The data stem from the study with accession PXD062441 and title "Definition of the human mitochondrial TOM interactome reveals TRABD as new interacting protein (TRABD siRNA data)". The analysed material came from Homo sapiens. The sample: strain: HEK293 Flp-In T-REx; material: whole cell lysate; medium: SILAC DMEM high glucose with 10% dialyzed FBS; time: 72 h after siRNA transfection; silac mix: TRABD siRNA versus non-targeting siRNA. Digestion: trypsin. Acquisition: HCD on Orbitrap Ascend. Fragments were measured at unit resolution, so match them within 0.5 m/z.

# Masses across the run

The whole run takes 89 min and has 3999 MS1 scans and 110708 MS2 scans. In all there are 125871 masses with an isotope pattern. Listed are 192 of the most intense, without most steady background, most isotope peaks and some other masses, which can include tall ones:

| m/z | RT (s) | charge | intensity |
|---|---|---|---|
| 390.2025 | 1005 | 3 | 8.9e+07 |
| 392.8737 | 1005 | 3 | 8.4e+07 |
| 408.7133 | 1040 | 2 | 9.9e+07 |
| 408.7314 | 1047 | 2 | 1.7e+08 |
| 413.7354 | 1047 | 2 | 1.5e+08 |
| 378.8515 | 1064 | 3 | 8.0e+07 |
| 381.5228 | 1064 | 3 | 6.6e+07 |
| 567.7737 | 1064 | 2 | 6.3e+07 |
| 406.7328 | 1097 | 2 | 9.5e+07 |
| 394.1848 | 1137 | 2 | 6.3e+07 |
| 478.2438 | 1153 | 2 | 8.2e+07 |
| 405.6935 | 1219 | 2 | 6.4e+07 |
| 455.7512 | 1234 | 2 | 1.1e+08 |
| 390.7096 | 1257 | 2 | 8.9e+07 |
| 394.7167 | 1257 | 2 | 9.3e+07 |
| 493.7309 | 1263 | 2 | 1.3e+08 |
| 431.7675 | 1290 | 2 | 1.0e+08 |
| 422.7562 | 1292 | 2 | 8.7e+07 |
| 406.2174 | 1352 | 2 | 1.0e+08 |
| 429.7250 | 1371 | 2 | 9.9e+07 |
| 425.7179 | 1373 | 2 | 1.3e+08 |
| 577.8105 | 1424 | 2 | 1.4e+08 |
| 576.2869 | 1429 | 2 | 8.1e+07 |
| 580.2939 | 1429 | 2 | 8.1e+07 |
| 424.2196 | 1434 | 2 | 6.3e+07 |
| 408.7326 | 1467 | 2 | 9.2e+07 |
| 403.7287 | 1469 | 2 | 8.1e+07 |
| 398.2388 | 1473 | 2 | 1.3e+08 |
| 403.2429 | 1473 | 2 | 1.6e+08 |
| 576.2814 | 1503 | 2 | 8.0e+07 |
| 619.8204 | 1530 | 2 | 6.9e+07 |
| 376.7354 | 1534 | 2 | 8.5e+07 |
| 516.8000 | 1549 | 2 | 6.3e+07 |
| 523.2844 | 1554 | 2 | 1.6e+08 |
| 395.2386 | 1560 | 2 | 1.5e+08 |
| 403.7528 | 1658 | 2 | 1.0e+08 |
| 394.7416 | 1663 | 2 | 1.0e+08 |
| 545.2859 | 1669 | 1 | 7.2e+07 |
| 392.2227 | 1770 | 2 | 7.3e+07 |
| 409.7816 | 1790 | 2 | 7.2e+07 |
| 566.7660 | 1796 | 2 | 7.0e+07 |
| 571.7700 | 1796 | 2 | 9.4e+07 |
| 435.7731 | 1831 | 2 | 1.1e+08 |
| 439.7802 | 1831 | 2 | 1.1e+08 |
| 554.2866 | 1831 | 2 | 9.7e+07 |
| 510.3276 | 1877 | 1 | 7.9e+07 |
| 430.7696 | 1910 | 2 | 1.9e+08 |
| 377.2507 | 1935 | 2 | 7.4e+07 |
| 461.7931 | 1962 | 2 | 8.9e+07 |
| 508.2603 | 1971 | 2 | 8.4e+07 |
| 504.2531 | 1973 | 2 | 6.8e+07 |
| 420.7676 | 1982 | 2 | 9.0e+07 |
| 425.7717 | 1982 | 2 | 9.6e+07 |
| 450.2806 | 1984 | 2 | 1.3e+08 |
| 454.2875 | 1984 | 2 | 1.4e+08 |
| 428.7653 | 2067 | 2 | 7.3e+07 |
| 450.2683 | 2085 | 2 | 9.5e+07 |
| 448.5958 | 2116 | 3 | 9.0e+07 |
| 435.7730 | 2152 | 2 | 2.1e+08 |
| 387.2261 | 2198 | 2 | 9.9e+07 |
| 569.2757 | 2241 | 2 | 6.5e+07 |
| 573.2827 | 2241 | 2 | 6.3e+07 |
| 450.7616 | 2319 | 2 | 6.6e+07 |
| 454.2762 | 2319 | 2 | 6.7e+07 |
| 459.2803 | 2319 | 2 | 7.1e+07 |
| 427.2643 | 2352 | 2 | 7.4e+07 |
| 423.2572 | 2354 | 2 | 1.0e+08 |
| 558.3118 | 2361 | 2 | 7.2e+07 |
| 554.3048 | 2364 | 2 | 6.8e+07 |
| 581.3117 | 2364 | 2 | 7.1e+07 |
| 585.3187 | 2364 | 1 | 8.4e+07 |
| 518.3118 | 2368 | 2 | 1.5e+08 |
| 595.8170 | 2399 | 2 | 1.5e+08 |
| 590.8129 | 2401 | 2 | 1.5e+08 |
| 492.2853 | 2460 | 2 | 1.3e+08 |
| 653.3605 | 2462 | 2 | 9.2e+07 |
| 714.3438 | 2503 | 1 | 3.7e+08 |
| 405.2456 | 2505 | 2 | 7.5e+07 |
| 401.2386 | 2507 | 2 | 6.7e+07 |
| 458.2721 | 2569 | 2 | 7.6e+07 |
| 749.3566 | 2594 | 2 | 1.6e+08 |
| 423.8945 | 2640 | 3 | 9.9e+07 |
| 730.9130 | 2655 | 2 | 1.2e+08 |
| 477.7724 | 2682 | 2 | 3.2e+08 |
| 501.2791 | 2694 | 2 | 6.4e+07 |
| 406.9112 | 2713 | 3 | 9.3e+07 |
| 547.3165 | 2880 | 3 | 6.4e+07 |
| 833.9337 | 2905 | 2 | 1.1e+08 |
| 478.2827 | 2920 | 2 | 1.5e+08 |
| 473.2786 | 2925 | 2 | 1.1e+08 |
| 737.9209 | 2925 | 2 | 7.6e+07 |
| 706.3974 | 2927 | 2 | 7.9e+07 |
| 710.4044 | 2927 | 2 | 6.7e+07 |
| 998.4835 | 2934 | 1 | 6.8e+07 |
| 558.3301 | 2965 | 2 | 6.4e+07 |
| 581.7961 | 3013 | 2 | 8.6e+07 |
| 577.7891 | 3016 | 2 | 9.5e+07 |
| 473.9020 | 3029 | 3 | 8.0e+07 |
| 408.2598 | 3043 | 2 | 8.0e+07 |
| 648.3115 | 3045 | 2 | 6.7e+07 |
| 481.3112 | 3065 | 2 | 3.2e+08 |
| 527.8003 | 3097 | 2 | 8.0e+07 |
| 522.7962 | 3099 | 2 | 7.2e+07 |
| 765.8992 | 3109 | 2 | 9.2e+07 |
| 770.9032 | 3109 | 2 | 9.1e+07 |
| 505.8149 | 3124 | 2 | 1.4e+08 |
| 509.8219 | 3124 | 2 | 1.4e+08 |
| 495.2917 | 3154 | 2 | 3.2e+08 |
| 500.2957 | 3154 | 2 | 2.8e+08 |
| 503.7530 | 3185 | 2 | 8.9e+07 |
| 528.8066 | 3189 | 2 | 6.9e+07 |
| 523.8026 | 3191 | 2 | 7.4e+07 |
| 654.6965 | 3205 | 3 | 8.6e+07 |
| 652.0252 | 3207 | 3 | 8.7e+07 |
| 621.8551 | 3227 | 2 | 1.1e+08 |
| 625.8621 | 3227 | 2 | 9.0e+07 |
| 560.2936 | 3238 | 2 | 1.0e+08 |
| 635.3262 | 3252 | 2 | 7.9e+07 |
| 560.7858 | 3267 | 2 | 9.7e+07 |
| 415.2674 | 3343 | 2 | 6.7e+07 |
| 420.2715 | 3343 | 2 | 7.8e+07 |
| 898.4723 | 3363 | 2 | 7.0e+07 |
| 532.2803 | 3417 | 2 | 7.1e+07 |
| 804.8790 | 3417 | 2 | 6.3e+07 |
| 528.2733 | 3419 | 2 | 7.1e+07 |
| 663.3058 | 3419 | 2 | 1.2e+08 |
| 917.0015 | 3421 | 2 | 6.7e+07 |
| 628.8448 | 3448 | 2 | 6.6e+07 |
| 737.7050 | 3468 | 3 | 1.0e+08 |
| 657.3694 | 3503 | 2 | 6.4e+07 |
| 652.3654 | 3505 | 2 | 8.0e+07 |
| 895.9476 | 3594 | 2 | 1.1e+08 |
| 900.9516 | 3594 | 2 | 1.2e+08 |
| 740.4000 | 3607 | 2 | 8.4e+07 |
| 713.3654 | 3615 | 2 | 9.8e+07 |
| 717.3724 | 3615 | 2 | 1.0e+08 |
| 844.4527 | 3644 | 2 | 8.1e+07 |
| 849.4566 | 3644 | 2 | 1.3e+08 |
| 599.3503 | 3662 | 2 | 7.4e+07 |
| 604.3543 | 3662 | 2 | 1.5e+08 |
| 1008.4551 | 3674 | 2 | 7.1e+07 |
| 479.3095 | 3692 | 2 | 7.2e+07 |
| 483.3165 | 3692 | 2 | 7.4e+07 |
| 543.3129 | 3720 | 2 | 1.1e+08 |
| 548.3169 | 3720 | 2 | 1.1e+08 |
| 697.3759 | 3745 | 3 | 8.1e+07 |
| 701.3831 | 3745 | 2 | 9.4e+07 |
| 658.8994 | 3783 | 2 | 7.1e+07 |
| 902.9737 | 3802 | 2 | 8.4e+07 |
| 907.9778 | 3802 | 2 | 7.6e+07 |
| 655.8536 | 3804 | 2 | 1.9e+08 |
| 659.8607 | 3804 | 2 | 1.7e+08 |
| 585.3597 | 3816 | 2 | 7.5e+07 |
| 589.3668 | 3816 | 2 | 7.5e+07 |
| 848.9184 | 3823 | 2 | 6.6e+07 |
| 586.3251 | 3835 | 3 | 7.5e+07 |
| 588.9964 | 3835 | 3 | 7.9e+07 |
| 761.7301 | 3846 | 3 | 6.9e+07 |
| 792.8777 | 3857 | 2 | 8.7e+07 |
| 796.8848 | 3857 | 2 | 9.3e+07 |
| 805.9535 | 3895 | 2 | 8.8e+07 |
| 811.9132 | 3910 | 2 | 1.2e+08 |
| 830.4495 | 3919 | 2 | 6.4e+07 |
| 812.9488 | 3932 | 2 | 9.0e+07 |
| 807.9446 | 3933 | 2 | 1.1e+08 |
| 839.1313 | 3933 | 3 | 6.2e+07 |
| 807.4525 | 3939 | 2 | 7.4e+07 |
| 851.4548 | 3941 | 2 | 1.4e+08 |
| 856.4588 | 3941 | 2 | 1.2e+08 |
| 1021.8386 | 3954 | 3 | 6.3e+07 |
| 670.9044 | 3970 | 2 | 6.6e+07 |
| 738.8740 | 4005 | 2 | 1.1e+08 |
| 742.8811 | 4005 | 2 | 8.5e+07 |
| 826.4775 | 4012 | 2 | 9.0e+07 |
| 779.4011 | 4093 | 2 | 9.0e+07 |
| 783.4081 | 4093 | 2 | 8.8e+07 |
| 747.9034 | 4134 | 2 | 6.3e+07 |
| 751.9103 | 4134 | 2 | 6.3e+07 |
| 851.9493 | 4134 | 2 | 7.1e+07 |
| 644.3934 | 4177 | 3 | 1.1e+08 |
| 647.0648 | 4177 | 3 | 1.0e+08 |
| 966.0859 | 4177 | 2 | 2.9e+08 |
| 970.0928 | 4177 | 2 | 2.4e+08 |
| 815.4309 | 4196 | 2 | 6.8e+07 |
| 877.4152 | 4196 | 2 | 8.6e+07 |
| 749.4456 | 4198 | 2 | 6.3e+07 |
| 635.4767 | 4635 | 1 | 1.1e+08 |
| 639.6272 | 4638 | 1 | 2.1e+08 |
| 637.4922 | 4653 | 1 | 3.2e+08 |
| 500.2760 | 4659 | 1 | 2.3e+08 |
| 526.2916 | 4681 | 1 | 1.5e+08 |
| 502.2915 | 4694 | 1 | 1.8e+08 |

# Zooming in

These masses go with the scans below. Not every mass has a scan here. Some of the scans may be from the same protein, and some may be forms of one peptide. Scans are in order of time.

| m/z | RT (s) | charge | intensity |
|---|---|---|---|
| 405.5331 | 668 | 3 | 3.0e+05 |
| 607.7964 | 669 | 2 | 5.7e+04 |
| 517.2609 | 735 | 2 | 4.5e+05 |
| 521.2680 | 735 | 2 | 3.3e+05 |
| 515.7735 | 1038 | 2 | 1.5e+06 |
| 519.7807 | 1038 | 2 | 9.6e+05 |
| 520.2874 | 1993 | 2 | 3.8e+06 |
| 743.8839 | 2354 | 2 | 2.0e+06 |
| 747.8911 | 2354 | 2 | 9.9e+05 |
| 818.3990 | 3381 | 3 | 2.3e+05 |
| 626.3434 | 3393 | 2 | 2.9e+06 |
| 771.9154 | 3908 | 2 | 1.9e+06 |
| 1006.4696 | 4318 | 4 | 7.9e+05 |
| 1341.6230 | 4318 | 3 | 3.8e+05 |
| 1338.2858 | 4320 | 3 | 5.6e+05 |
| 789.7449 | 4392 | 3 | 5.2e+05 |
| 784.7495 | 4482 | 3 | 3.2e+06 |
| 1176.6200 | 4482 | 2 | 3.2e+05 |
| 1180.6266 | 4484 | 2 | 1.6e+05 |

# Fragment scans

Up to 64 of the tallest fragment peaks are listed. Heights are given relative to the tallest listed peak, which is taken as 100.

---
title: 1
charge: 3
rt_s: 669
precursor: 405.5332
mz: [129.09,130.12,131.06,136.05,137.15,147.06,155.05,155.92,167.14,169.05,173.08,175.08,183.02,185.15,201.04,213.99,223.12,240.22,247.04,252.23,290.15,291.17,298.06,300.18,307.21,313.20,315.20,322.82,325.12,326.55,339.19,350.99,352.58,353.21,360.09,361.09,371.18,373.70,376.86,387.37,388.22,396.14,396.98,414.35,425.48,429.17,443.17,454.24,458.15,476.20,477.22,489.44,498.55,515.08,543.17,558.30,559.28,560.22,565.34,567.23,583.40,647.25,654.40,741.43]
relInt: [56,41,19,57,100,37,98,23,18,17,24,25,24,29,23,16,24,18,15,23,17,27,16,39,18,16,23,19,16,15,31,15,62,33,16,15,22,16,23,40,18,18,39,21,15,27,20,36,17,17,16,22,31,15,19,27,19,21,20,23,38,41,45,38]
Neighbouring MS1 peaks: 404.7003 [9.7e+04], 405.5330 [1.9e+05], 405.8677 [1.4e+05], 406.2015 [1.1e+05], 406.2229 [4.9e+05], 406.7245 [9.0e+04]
Ion assignments:
155.05 y1 +K[Label:13C(6)15N(2)]
291.17 y2 +K[Label:13C(6)15N(2)]
454.24 y3 +Y
583.40 y4 +E
654.40 y5 +A
741.43 y6 +S
371.18 y6++
443.17 y8++ +GS
339.19 y9+++ +E
201.04 b2 +EA
137.15 y1-H2O
565.34 y4-H2O
173.08 a2
543.17 y10++ or b6-H2O
136.05 immonium Y
Rank 1: EAEGSSAEYK[Label:13C(6)15N(2)]K[Label:13C(6)15N(2)] [confident, 99%]
Source protein: Nuclear autoantigenic sperm protein (NASP, P49321)

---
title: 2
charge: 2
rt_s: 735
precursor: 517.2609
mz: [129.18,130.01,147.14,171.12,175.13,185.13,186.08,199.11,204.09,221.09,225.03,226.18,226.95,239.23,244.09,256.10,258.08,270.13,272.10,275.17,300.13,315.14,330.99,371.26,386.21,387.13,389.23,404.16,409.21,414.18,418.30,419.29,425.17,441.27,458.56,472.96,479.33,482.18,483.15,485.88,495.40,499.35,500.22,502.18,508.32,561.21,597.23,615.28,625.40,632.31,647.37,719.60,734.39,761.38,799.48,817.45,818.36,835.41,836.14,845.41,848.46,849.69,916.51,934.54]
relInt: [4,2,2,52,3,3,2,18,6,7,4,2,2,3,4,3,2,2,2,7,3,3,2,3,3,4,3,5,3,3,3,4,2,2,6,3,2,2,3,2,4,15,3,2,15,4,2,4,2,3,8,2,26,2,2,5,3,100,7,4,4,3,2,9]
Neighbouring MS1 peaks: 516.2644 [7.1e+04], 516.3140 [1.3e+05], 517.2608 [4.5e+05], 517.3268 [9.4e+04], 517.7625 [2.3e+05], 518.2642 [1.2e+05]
Ion assignments:
147.14 y1 +K
204.09 y2 +G
275.17 y3 +A
404.16 y4 +E
647.37 y6 +EN
734.39 y7 +S
835.41 y8 +T
934.54 y9 +V
199.11 b2 +VV
300.13 b3 +T
258.08 y3-NH3
386.21 y4-H2O
817.45 y8-H2O
916.51 y9-H2O
171.12 a2
272.10 a3
508.32 precursor-H2O++
Rank 1: VVTSENEAGK [confident, 99%]
Source protein: Nuclear autoantigenic sperm protein (NASP, P49321)

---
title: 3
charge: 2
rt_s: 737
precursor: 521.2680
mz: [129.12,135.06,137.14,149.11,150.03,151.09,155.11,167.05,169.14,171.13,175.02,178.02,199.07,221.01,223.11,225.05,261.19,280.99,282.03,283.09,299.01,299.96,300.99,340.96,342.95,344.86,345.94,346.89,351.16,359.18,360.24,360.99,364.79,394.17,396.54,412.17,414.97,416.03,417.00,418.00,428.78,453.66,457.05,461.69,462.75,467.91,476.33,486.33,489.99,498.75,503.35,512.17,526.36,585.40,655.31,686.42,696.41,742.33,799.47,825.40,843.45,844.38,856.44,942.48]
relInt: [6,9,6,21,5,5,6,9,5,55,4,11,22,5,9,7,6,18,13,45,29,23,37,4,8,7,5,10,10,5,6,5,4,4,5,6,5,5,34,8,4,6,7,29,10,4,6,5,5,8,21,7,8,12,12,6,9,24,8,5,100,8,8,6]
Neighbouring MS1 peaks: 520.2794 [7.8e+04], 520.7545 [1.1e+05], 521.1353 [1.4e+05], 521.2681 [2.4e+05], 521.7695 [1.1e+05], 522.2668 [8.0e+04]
Compared with scan 2, this peptide measures about 8.01 Da heavier. Recurring here: that scan's b2. Shifted by that mass: that scan's y1 to 155.11, y3 to 283.09, y4 to 412.17, y6 to 655.31, y7 to 742.33.
Ion assignments:
155.11 y1 +K[Label:13C(6)15N(2)]
283.09 y3 +AG
412.17 y4 +E
526.36 y5 +N
655.31 y6 +E
742.33 y7 +S
843.45 y8 +T
942.48 y9 +V
199.07 b2 +VV
137.14 y1-H2O
394.17 y4-H2O
825.40 y8-H2O
171.13 a2
359.18 a4
844.38 y8 isotope
Rank 1: VVTSENEAGK[Label:13C(6)15N(2)] [confident, 99%]
Source protein: Nuclear autoantigenic sperm protein (NASP, P49321)

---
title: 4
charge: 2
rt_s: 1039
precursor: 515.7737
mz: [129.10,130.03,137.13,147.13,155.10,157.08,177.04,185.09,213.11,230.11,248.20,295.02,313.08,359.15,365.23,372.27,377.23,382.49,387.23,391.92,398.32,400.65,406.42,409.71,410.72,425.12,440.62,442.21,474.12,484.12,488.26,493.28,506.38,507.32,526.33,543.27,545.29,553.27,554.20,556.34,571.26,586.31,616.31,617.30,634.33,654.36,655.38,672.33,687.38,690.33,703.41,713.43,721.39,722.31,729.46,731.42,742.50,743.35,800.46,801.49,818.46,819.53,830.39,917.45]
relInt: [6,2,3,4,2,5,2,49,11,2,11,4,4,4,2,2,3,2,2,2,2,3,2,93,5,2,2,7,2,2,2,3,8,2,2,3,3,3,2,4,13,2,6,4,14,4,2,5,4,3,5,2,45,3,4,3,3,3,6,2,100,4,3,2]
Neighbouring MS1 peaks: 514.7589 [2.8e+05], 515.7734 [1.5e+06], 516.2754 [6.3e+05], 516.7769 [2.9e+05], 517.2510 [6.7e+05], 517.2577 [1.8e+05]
Ion assignments:
147.13 y1 +K
248.20 y2 +T
377.23 y3 +E
634.33 y5 +QE
721.39 y6 +S
818.46 y7 +P
409.71 y7++
917.45 y8 +V
213.11 b2 +LV
654.36 b6
129.10 y1-H2O
359.15 y3-H2O
488.26 y4-H2O
616.31 y5-H2O
703.41 y6-H2O
800.46 y7-H2O
185.09 a2
655.38 b6 isotope
722.31 y6 isotope
819.53 y7 isotope
Rank 1: LVPSQEETK [confident, 99%]
Source protein: Nuclear autoantigenic sperm protein (NASP, P49321)

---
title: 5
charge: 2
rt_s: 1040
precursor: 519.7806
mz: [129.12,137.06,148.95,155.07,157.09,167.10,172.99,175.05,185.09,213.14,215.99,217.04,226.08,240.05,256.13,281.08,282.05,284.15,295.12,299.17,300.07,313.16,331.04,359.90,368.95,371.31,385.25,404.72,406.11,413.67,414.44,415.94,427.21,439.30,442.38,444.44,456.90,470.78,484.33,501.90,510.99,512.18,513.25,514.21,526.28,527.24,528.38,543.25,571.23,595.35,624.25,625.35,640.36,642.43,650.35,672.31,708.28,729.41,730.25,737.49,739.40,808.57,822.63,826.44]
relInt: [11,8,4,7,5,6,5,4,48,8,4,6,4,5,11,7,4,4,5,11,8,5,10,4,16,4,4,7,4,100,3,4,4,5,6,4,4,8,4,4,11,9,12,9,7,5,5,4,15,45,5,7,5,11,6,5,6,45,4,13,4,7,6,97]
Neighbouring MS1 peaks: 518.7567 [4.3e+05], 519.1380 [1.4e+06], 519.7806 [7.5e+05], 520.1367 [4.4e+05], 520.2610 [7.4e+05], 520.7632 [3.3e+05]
Relative to scan 4, the neutral mass is about 8.01 Da heavier. The peaks in common include scan 4's b2. Moved by the same mass: scan 4's y1 to 155.07, y2 to 256.13, y3 to 385.25, y5 to 642.43, y6 to 729.41.
Ion assignments:
155.07 y1 +K[Label:13C(6)15N(2)]
256.13 y2 +T
385.25 y3 +E
514.21 y4 +E
642.43 y5 +Q
729.41 y6 +S
826.44 y7 +P
413.67 y7++
213.14 b2 +LV
137.06 y1-H2O
624.25 y5-H2O
625.35 y5-NH3
185.09 a2
510.99 precursor-H2O++
730.25 y6 isotope
Rank 1: LVPSQEETK[Label:13C(6)15N(2)] [confident, 99%]
Source protein: Nuclear autoantigenic sperm protein (NASP, P49321)

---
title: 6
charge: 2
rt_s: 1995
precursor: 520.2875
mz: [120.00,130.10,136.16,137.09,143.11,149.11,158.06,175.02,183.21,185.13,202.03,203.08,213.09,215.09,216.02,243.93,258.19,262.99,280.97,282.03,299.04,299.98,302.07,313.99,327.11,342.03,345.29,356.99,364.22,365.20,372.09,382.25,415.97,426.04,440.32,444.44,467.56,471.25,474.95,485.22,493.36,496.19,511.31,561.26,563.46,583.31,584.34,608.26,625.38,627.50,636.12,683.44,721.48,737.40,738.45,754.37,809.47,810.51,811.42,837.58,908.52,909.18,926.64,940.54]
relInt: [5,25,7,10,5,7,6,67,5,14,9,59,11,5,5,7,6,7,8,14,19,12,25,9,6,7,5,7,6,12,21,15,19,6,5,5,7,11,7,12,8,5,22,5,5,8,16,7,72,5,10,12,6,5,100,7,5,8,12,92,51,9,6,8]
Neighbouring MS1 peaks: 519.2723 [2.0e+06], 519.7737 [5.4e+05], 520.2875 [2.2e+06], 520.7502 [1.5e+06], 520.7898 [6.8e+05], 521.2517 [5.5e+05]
Ion assignments:
382.25 y3 +QVK[Label:13C(6)15N(2)]
625.38 y5 +NE
738.45 y6 +L
837.58 y7 +V
908.52 y8 +A
203.08 b2 +MA
302.07 b3 +V
137.09 y1-H2O
364.22 y3-H2O
365.20 y3-NH3
493.36 y4-H2O
608.26 y5-NH3
721.48 y6-NH3
185.13 b2-H2O
175.02 a2
Rank 1: MAVLNEQVK[Label:13C(6)15N(2)] [confident, 99%]
Source protein: Nuclear autoantigenic sperm protein (NASP, P49321)

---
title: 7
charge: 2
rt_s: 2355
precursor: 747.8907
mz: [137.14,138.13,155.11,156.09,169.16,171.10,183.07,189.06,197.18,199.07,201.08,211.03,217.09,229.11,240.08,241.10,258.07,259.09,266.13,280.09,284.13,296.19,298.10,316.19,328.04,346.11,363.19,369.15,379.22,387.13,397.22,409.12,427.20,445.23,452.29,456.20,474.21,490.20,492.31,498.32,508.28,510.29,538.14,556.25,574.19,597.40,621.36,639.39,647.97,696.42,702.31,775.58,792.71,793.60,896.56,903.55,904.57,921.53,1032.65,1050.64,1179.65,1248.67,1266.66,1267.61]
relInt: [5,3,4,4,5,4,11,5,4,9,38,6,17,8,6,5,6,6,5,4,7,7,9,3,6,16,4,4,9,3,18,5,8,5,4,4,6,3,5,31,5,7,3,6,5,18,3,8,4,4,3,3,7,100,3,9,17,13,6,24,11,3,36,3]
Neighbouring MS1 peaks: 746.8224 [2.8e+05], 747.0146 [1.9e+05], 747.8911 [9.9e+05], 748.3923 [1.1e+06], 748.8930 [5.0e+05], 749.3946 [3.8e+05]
Ion assignments:
155.11 y1 +K[Label:13C(6)15N(2)]
284.13 y2 +E
397.22 y3 +L
498.32 y4 +T
597.40 y5 +V
696.42 y6 +V
793.60 y7 +P
921.53 y8 +Q
1050.64 y9 +E
1179.65 y10 +E
1266.66 y11 +S
229.11 b2 +EV
316.19 b3 +S
445.23 b4 +E
574.19 b5 +E
702.31 b6 +Q
137.14 y1-H2O
266.13 y2-H2O
379.22 y3-H2O
775.58 y7-H2O
903.55 y8-H2O
904.57 y8-NH3
1032.65 y9-H2O
1248.67 y11-H2O
211.03 b2-H2O
298.10 b3-H2O
427.20 b4-H2O
556.25 b5-H2O
201.08 a2
1267.61 y11 isotope
Rank 1: EVSEEQPVVTLEK[Label:13C(6)15N(2)] [confident, 99%]
Source protein: Nuclear autoantigenic sperm protein (NASP, P49321)

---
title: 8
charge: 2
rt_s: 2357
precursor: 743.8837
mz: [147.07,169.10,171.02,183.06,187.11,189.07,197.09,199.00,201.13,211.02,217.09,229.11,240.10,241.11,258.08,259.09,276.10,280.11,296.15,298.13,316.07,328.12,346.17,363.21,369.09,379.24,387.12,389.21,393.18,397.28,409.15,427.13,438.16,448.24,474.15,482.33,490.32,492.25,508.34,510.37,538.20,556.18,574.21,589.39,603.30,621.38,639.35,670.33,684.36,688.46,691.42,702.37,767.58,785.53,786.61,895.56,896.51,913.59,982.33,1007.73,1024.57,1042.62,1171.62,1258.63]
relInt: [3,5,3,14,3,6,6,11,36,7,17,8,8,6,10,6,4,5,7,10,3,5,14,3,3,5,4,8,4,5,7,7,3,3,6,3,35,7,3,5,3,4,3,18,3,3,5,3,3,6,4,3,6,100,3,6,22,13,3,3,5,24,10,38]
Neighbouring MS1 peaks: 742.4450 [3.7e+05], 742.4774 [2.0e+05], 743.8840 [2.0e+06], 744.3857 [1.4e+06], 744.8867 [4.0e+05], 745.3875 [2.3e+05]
Against scan 7, this peptide measures about 8.01 Da lighter. Recurring here: that scan's b2, b3, b5 and b6. Shifted by that mass: scan 7's y1 to 147.07, y2 to 276.10, y3 to 389.21, y4 to 490.32, y5 to 589.39.
Ion assignments:
147.07 y1 +K
276.10 y2 +E
389.21 y3 +L
490.32 y4 +T
589.39 y5 +V
688.46 y6 +V
785.53 y7 +P
913.59 y8 +Q
1042.62 y9 +E
1171.62 y10 +E
1258.63 y11 +S
229.11 b2 +EV
316.07 b3 +S
574.21 b5 +EE
702.37 b6 +Q
258.08 y2-H2O
767.58 y7-H2O
895.56 y8-H2O
896.51 y8-NH3
1024.57 y9-H2O
298.13 b3-H2O
427.13 b4-H2O
556.18 b5-H2O
684.36 b6-H2O
201.13 a2
786.61 y7 isotope
Rank 1: EVSEEQPVVTLEK [confident, 99%]
Source protein: Nuclear autoantigenic sperm protein (NASP, P49321)

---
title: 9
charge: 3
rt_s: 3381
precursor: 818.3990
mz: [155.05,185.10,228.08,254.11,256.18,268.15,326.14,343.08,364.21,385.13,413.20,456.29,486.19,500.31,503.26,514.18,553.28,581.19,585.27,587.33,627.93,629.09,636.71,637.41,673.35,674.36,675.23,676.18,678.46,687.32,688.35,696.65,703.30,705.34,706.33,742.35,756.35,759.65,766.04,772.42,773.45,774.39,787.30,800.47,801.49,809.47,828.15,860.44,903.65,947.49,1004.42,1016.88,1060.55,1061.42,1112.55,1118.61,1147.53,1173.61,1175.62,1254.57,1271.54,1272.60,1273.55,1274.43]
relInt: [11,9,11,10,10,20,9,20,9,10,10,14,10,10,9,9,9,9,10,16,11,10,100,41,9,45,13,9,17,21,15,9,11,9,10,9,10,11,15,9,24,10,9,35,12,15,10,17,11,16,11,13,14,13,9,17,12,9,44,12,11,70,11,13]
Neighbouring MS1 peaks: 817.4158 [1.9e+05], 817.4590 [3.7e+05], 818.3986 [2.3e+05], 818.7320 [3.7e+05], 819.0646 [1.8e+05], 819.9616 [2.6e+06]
Ion assignments:
185.10 y1 +R[Label:13C(6)15N(4)]
343.08 y3 +AS
456.29 y4 +I
587.33 y5 +M
674.36 y6 +S
773.45 y7 +V
860.44 y8 +S
947.49 y9 +S
1004.42 y10 +G
1118.61 y12 +GG
1175.62 y13 +G
1272.60 y14 +P
636.71 y14++
687.32 y15++ +T
254.11 y2-H2O
326.14 y3-NH3
756.35 y7-NH3
627.93 y14-H2O++
678.46 y15-H2O++
155.05 b2-H2O
268.15 b3-H2O
675.23 y6 isotope
774.39 y7 isotope
1273.55 y14 isotope
Rank 1: ATLVESSTSGFTPGGGGSSVSMIASR[Label:13C(6)15N(4)] [confident, 99%]
Source protein: Nuclear autoantigenic sperm protein (NASP, P49321)

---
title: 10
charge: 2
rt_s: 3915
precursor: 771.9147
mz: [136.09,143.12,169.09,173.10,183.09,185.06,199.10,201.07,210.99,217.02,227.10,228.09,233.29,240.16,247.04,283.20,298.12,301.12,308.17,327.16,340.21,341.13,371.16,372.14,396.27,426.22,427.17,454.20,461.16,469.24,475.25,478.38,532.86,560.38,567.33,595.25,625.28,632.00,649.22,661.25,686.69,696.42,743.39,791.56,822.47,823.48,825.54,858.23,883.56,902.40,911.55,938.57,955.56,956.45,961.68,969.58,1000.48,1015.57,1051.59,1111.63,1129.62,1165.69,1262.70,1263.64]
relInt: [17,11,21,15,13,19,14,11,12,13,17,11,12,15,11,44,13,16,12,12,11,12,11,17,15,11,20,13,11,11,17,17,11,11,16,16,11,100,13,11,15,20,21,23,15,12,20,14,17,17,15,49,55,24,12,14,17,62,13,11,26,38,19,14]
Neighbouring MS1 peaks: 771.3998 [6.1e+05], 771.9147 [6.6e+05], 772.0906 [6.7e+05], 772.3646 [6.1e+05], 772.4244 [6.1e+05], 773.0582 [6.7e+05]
Ion assignments:
283.20 y2 +QK[Label:13C(6)15N(2)]
340.21 y3 +G
454.20 y5 +GG
567.33 y6 +I
696.42 y7 +E
825.54 y8 +E
938.57 y9 +L
1051.59 y10 +I
1165.69 y11 +N
475.25 b4-NH3
1129.62 b10-NH3
Rank 1: YTLNILEEIGGGQK[Label:13C(6)15N(2)] [confident, 99%]
Source protein: Plastin-2 (LCP1, P13796)

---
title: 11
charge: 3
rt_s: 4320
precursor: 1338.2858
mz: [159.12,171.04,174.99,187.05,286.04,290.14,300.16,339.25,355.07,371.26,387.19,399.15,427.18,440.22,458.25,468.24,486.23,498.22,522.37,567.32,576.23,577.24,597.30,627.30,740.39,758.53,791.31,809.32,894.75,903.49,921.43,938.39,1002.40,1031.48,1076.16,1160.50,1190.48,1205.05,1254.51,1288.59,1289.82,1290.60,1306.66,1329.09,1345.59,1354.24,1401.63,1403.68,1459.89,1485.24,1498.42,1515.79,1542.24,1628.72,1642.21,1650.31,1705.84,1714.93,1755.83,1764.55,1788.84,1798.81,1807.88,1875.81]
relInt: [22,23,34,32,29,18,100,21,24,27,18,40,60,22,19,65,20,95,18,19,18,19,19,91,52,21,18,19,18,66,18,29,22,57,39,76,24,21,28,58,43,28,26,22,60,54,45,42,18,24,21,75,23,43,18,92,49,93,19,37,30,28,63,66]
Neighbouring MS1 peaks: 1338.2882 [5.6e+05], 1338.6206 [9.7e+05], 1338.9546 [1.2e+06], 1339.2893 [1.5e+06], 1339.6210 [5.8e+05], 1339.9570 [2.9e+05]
Ion assignments:
174.99 y1 +R
290.14 y2 +D
427.18 y3 +H
498.22 y4 +A
627.30 y5 +E
740.39 y6 +L
903.49 y7 +Y
1031.48 y8 +Q
1160.50 y9 +E
1288.59 y10 +Q
1401.63 y11 +L
1515.79 y12 +N
758.53 y12++
1628.72 y13 +L
1788.84 y14 +C[Carbamidomethyl]
1875.81 y15 +S
938.39 y15++
1002.40 y16++ +Q
1076.16 y17++ +F
1205.05 y19++ +EE
1254.51 y20++ +V
1354.24 y22++ +QA
1403.68 y23++ +V
1485.24 y24++ +Y
1542.24 y25++ +N
1650.31 y27++ +SE
1714.93 y28++ +E
1764.55 y29++ +V
1807.88 y30++ +S
171.04 b2 +LG
300.16 b3 +E
399.15 b4 +V
486.23 b5 +S
1798.81 y30-H2O++
468.24 b5-H2O
567.32 b6-H2O
1190.48 b11-NH3
458.25 a5
1306.66 b12 or b23++
1705.84 a16 or y28-H2O++
Rank 1: LGEVSVESENYVQAVEEFQSC[Carbamidomethyl]LNLQEQYLEAHDR [confident, 99%]
Source protein: Nuclear autoantigenic sperm protein (NASP, P49321)

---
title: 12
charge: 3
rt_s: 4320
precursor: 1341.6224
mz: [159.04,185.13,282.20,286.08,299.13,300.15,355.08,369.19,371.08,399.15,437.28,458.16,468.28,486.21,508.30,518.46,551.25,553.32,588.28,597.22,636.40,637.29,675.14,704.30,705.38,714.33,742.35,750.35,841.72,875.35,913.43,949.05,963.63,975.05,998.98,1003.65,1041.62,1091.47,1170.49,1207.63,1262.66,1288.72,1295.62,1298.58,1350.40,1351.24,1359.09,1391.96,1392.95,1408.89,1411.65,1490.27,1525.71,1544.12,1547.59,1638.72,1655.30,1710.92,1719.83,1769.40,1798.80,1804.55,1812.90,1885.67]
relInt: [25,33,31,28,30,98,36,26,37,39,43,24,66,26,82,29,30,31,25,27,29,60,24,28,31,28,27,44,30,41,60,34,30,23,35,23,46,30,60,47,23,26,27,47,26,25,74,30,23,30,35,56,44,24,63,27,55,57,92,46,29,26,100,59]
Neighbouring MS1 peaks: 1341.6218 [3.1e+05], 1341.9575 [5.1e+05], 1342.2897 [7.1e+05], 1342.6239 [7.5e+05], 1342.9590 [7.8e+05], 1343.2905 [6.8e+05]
Against scan 11, this peptide measures about 10.01 Da heavier. The peaks in common include scan 11's b4 and b5. Shifted by that mass: scan 11's y1 to 185.13, y3 to 437.28, y4 to 508.30, y5 to 637.29, y6 to 750.35.
Ion assignments:
185.13 y1 +R[Label:13C(6)15N(4)]
437.28 y3 +HD
508.30 y4 +A
637.29 y5 +E
750.35 y6 +L
913.43 y7 +Y
1041.62 y8 +Q
1170.49 y9 +E
1298.58 y10 +Q
1411.65 y11 +L
1525.71 y12 +N
1638.72 y13 +L
1798.80 y14 +C[Carbamidomethyl]
1359.09 y22++
1408.89 y23++ +V
1490.27 y24++ +Y
1547.59 y25++ +N
1655.30 y27++ +SE
1719.83 y28++ +E
1769.40 y29++ +V
1812.90 y30++ +S
399.15 b4
486.21 b5 +S
714.33 b7 +VE
1207.63 b11
468.28 b5-H2O
458.16 a5
300.15 y2 or b3
Rank 1: LGEVSVESENYVQAVEEFQSC[Carbamidomethyl]LNLQEQYLEAHDR[Label:13C(6)15N(4)] [confident, 99%]
Source protein: Nuclear autoantigenic sperm protein (NASP, P49321)

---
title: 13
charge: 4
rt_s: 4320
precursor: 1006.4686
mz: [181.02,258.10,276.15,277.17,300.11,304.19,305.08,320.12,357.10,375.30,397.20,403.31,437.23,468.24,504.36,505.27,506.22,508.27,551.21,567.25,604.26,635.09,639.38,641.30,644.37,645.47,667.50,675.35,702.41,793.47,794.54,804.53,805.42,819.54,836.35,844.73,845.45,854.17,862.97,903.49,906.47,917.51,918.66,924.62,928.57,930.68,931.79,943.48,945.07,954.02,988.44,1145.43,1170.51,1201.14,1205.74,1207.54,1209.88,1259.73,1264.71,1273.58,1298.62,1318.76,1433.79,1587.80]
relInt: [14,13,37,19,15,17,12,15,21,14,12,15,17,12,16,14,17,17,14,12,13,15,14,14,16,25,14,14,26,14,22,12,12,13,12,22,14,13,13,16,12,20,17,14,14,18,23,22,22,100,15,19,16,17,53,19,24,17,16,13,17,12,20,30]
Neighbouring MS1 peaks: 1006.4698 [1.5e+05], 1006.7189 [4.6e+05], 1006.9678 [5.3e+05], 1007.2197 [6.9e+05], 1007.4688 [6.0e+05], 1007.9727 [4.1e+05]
The same neutral mass as scan 12, at another charge and at about the same time. The peaks in common include scan 12's b11, y3, y4, y9 and y10.
Ion assignments:
437.23 y3 +HDR[Label:13C(6)15N(4)]
508.27 y4 +A
1170.51 y9
1298.62 y10 +Q
943.48 y15++
1145.43 y18++ +EFQ
1259.73 y20++ +VE
1207.54 b11
468.24 b5-H2O
567.25 b6-H2O
1587.80 b15-NH3
300.11 y2 or b3
Rank 1: LGEVSVESENYVQAVEEFQSC[Carbamidomethyl]LNLQEQYLEAHDR[Label:13C(6)15N(4)] [probable, 90%]
Source protein: Nuclear autoantigenic sperm protein (NASP, P49321)

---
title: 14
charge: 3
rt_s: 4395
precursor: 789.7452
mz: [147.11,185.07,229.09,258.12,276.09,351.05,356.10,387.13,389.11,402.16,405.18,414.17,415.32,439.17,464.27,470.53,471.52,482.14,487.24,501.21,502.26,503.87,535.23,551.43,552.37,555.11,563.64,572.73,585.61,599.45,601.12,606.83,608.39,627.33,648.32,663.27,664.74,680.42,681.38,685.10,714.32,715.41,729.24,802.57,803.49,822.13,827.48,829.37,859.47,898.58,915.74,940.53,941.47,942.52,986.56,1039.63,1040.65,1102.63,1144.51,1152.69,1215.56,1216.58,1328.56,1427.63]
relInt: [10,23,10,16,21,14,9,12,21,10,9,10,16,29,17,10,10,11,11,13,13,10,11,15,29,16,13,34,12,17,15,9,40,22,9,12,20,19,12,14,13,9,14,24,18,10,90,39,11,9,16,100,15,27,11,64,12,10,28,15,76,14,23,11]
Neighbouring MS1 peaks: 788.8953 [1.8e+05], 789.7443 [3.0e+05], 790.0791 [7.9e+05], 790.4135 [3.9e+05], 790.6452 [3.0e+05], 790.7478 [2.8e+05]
Ion assignments:
147.11 y1 +K
276.09 y2 +E
439.17 y3 +Y
552.37 y4 +L
680.42 y5 +Q
827.48 y6 +F
940.53 y7 +I
1039.63 y8 +V
1152.69 y9 +L
351.05 b3 +VNH
464.27 b4 +L
627.33 b5 +Y
829.37 b7 +SD
415.32 b7++
942.52 b8 +L
1144.51 b10 +SD
572.73 b10++
1215.56 b11 +A
608.39 b11++
1328.56 b12 +L
664.74 b12++
1427.63 b13 +V
258.12 y2-H2O
714.32 b6 or b13++
941.47 y7 isotope
1040.65 y8 isotope
1216.58 b11 isotope
Rank 1: VNHLYSDLSDALVIFQLYEK [confident, 99%]
Source protein: Plastin-2 (LCP1, P13796)

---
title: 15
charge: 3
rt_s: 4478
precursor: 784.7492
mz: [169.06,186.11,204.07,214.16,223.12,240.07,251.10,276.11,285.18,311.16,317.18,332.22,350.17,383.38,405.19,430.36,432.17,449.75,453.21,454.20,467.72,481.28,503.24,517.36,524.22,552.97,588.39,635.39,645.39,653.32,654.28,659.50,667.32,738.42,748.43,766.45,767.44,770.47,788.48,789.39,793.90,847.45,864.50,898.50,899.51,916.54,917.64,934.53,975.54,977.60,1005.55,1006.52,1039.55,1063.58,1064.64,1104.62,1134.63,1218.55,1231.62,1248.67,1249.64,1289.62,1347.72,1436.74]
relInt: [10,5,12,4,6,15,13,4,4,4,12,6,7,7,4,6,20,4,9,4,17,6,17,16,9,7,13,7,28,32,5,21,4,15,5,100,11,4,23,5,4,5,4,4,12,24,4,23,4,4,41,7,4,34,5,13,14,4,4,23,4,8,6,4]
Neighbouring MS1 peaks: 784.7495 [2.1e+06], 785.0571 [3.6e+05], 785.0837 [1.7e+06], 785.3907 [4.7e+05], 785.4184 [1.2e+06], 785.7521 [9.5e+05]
Ion assignments:
204.07 y2 +GK
317.18 y3 +L
430.36 y4 +L
517.36 y5 +S
588.39 y6 +A
659.50 y7 +A
788.48 y8 +E
916.54 y9 +Q
1063.58 y10 +F
1134.63 y11 +A
1248.67 y12 +N
1347.72 y13 +V
793.90 y16++ +PAA
251.10 b2 +HL
350.17 b3 +V
481.28 b4 +M
653.32 b6 +GD
766.45 b7 +I
432.17 b8++ +P
934.53 b9 +A
467.72 b9++
1005.55 b10 +A
503.24 b10++
1104.62 b11 +V
552.97 b11++
1218.55 b12 +N
1289.62 b13 +A
645.39 b13++
1436.74 b14 +F
847.45 b16++ +QE
186.11 y2-H2O
770.47 y8-H2O
898.50 y9-H2O
1231.62 y12-NH3
332.22 b3-H2O
635.39 b6-H2O
748.43 b7-H2O
223.12 a2
453.21 a4
738.42 a7
654.28 b6 isotope
767.44 b7 isotope
789.39 y8 isotope
917.64 y9 isotope
1006.52 b10 isotope
1064.64 y10 isotope
1249.64 y12 isotope
Rank 1: HLVMGDIPAAVNAFQEAASLLGK [confident, 99%]
Source protein: Nuclear autoantigenic sperm protein (NASP, P49321)

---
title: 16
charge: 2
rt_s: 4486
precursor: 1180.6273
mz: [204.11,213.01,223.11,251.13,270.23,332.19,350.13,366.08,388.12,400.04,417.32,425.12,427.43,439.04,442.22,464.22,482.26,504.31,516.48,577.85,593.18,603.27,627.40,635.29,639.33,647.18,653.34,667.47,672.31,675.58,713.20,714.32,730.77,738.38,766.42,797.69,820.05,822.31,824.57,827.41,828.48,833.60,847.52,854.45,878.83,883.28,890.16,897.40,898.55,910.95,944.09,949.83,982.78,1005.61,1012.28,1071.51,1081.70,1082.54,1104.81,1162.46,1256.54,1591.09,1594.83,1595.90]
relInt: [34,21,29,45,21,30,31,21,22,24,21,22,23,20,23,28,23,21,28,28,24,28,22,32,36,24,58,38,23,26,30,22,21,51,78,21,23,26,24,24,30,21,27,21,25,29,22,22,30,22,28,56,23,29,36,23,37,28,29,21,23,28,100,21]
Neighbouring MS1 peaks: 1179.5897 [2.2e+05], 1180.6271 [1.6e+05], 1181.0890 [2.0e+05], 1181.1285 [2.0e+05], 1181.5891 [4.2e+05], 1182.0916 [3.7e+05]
Relative to scan 15, the neutral mass is about 8.01 Da heavier. The peaks in common include scan 15's b2, b3, b6, b7, b10, b11 and b16++. Moved by the same mass: scan 15's y7 to 667.47, y10 to 1071.51, y12 to 1256.54.
Ion assignments:
667.47 y7
1071.51 y10 +FQE
1256.54 y12 +NA
1594.83 y16
854.45 y17++ +I
251.13 b2 +HL
350.13 b3 +V
653.34 b6 +MGD
766.42 b7 +I
1005.61 b10 +PAA
1104.81 b11 +V
847.52 b16++
332.19 b3-H2O
635.29 b6-H2O
223.11 a2
738.38 a7
1595.90 y16 isotope
Rank 1: HLVMGDIPAAVNAFQEAASLLGK[Label:13C(6)15N(2)] [probable, 90%]
Source protein: Nuclear autoantigenic sperm protein (NASP, P49321)

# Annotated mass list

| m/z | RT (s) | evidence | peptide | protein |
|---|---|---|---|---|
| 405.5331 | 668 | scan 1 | EAEGSSAEYK[Label:13C(6)15N(2)]K[Label:13C(6)15N(2)] | NASP |
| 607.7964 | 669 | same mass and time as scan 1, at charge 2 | EAEGSSAEYK[Label:13C(6)15N(2)]K[Label:13C(6)15N(2)] | NASP |
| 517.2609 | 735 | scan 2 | VVTSENEAGK | NASP |
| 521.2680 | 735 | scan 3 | VVTSENEAGK[Label:13C(6)15N(2)] | NASP |
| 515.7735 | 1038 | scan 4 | LVPSQEETK | NASP |
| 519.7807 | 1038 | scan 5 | LVPSQEETK[Label:13C(6)15N(2)] | NASP |
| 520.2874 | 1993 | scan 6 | MAVLNEQVK[Label:13C(6)15N(2)] | NASP |
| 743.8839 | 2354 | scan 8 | EVSEEQPVVTLEK | NASP |
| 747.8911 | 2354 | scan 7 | EVSEEQPVVTLEK[Label:13C(6)15N(2)] | NASP |
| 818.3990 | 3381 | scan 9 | ATLVESSTSGFTPGGGGSSVSMIASR[Label:13C(6)15N(4)] | NASP |
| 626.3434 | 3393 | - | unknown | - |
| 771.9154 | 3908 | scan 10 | YTLNILEEIGGGQK[Label:13C(6)15N(2)] | LCP1 |
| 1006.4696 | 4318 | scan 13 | LGEVSVESENYVQAVEEFQSC[Carbamidomethyl]LNLQEQYLEAHDR[Label:13C(6)15N(4)] | NASP |
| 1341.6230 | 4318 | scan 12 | LGEVSVESENYVQAVEEFQSC[Carbamidomethyl]LNLQEQYLEAHDR[Label:13C(6)15N(4)] | NASP |
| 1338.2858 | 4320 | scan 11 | LGEVSVESENYVQAVEEFQSC[Carbamidomethyl]LNLQEQYLEAHDR | NASP |
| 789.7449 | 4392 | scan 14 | VNHLYSDLSDALVIFQLYEK | LCP1 |
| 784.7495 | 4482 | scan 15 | HLVMGDIPAAVNAFQEAASLLGK | NASP |
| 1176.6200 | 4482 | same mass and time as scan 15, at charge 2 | HLVMGDIPAAVNAFQEAASLLGK | NASP |
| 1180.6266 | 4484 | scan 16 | HLVMGDIPAAVNAFQEAASLLGK[Label:13C(6)15N(2)] | NASP |

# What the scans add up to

- Scans 1, 2, 3, 4, 5, 6, 7, 8, 9, 11, 12, 13, 15 and 16: 8 peptides of Nuclear autoantigenic sperm protein (NASP, P49321). These scans cover residues 53-75, 276-288, 318-327, 418-426, 548-581, 618-637 and 672-697 of its 788 residues.
- Scans 10 and 14: 2 peptides of Plastin-2 (LCP1, P13796). These scans cover residues 413-432 and 502-515 of its 627 residues.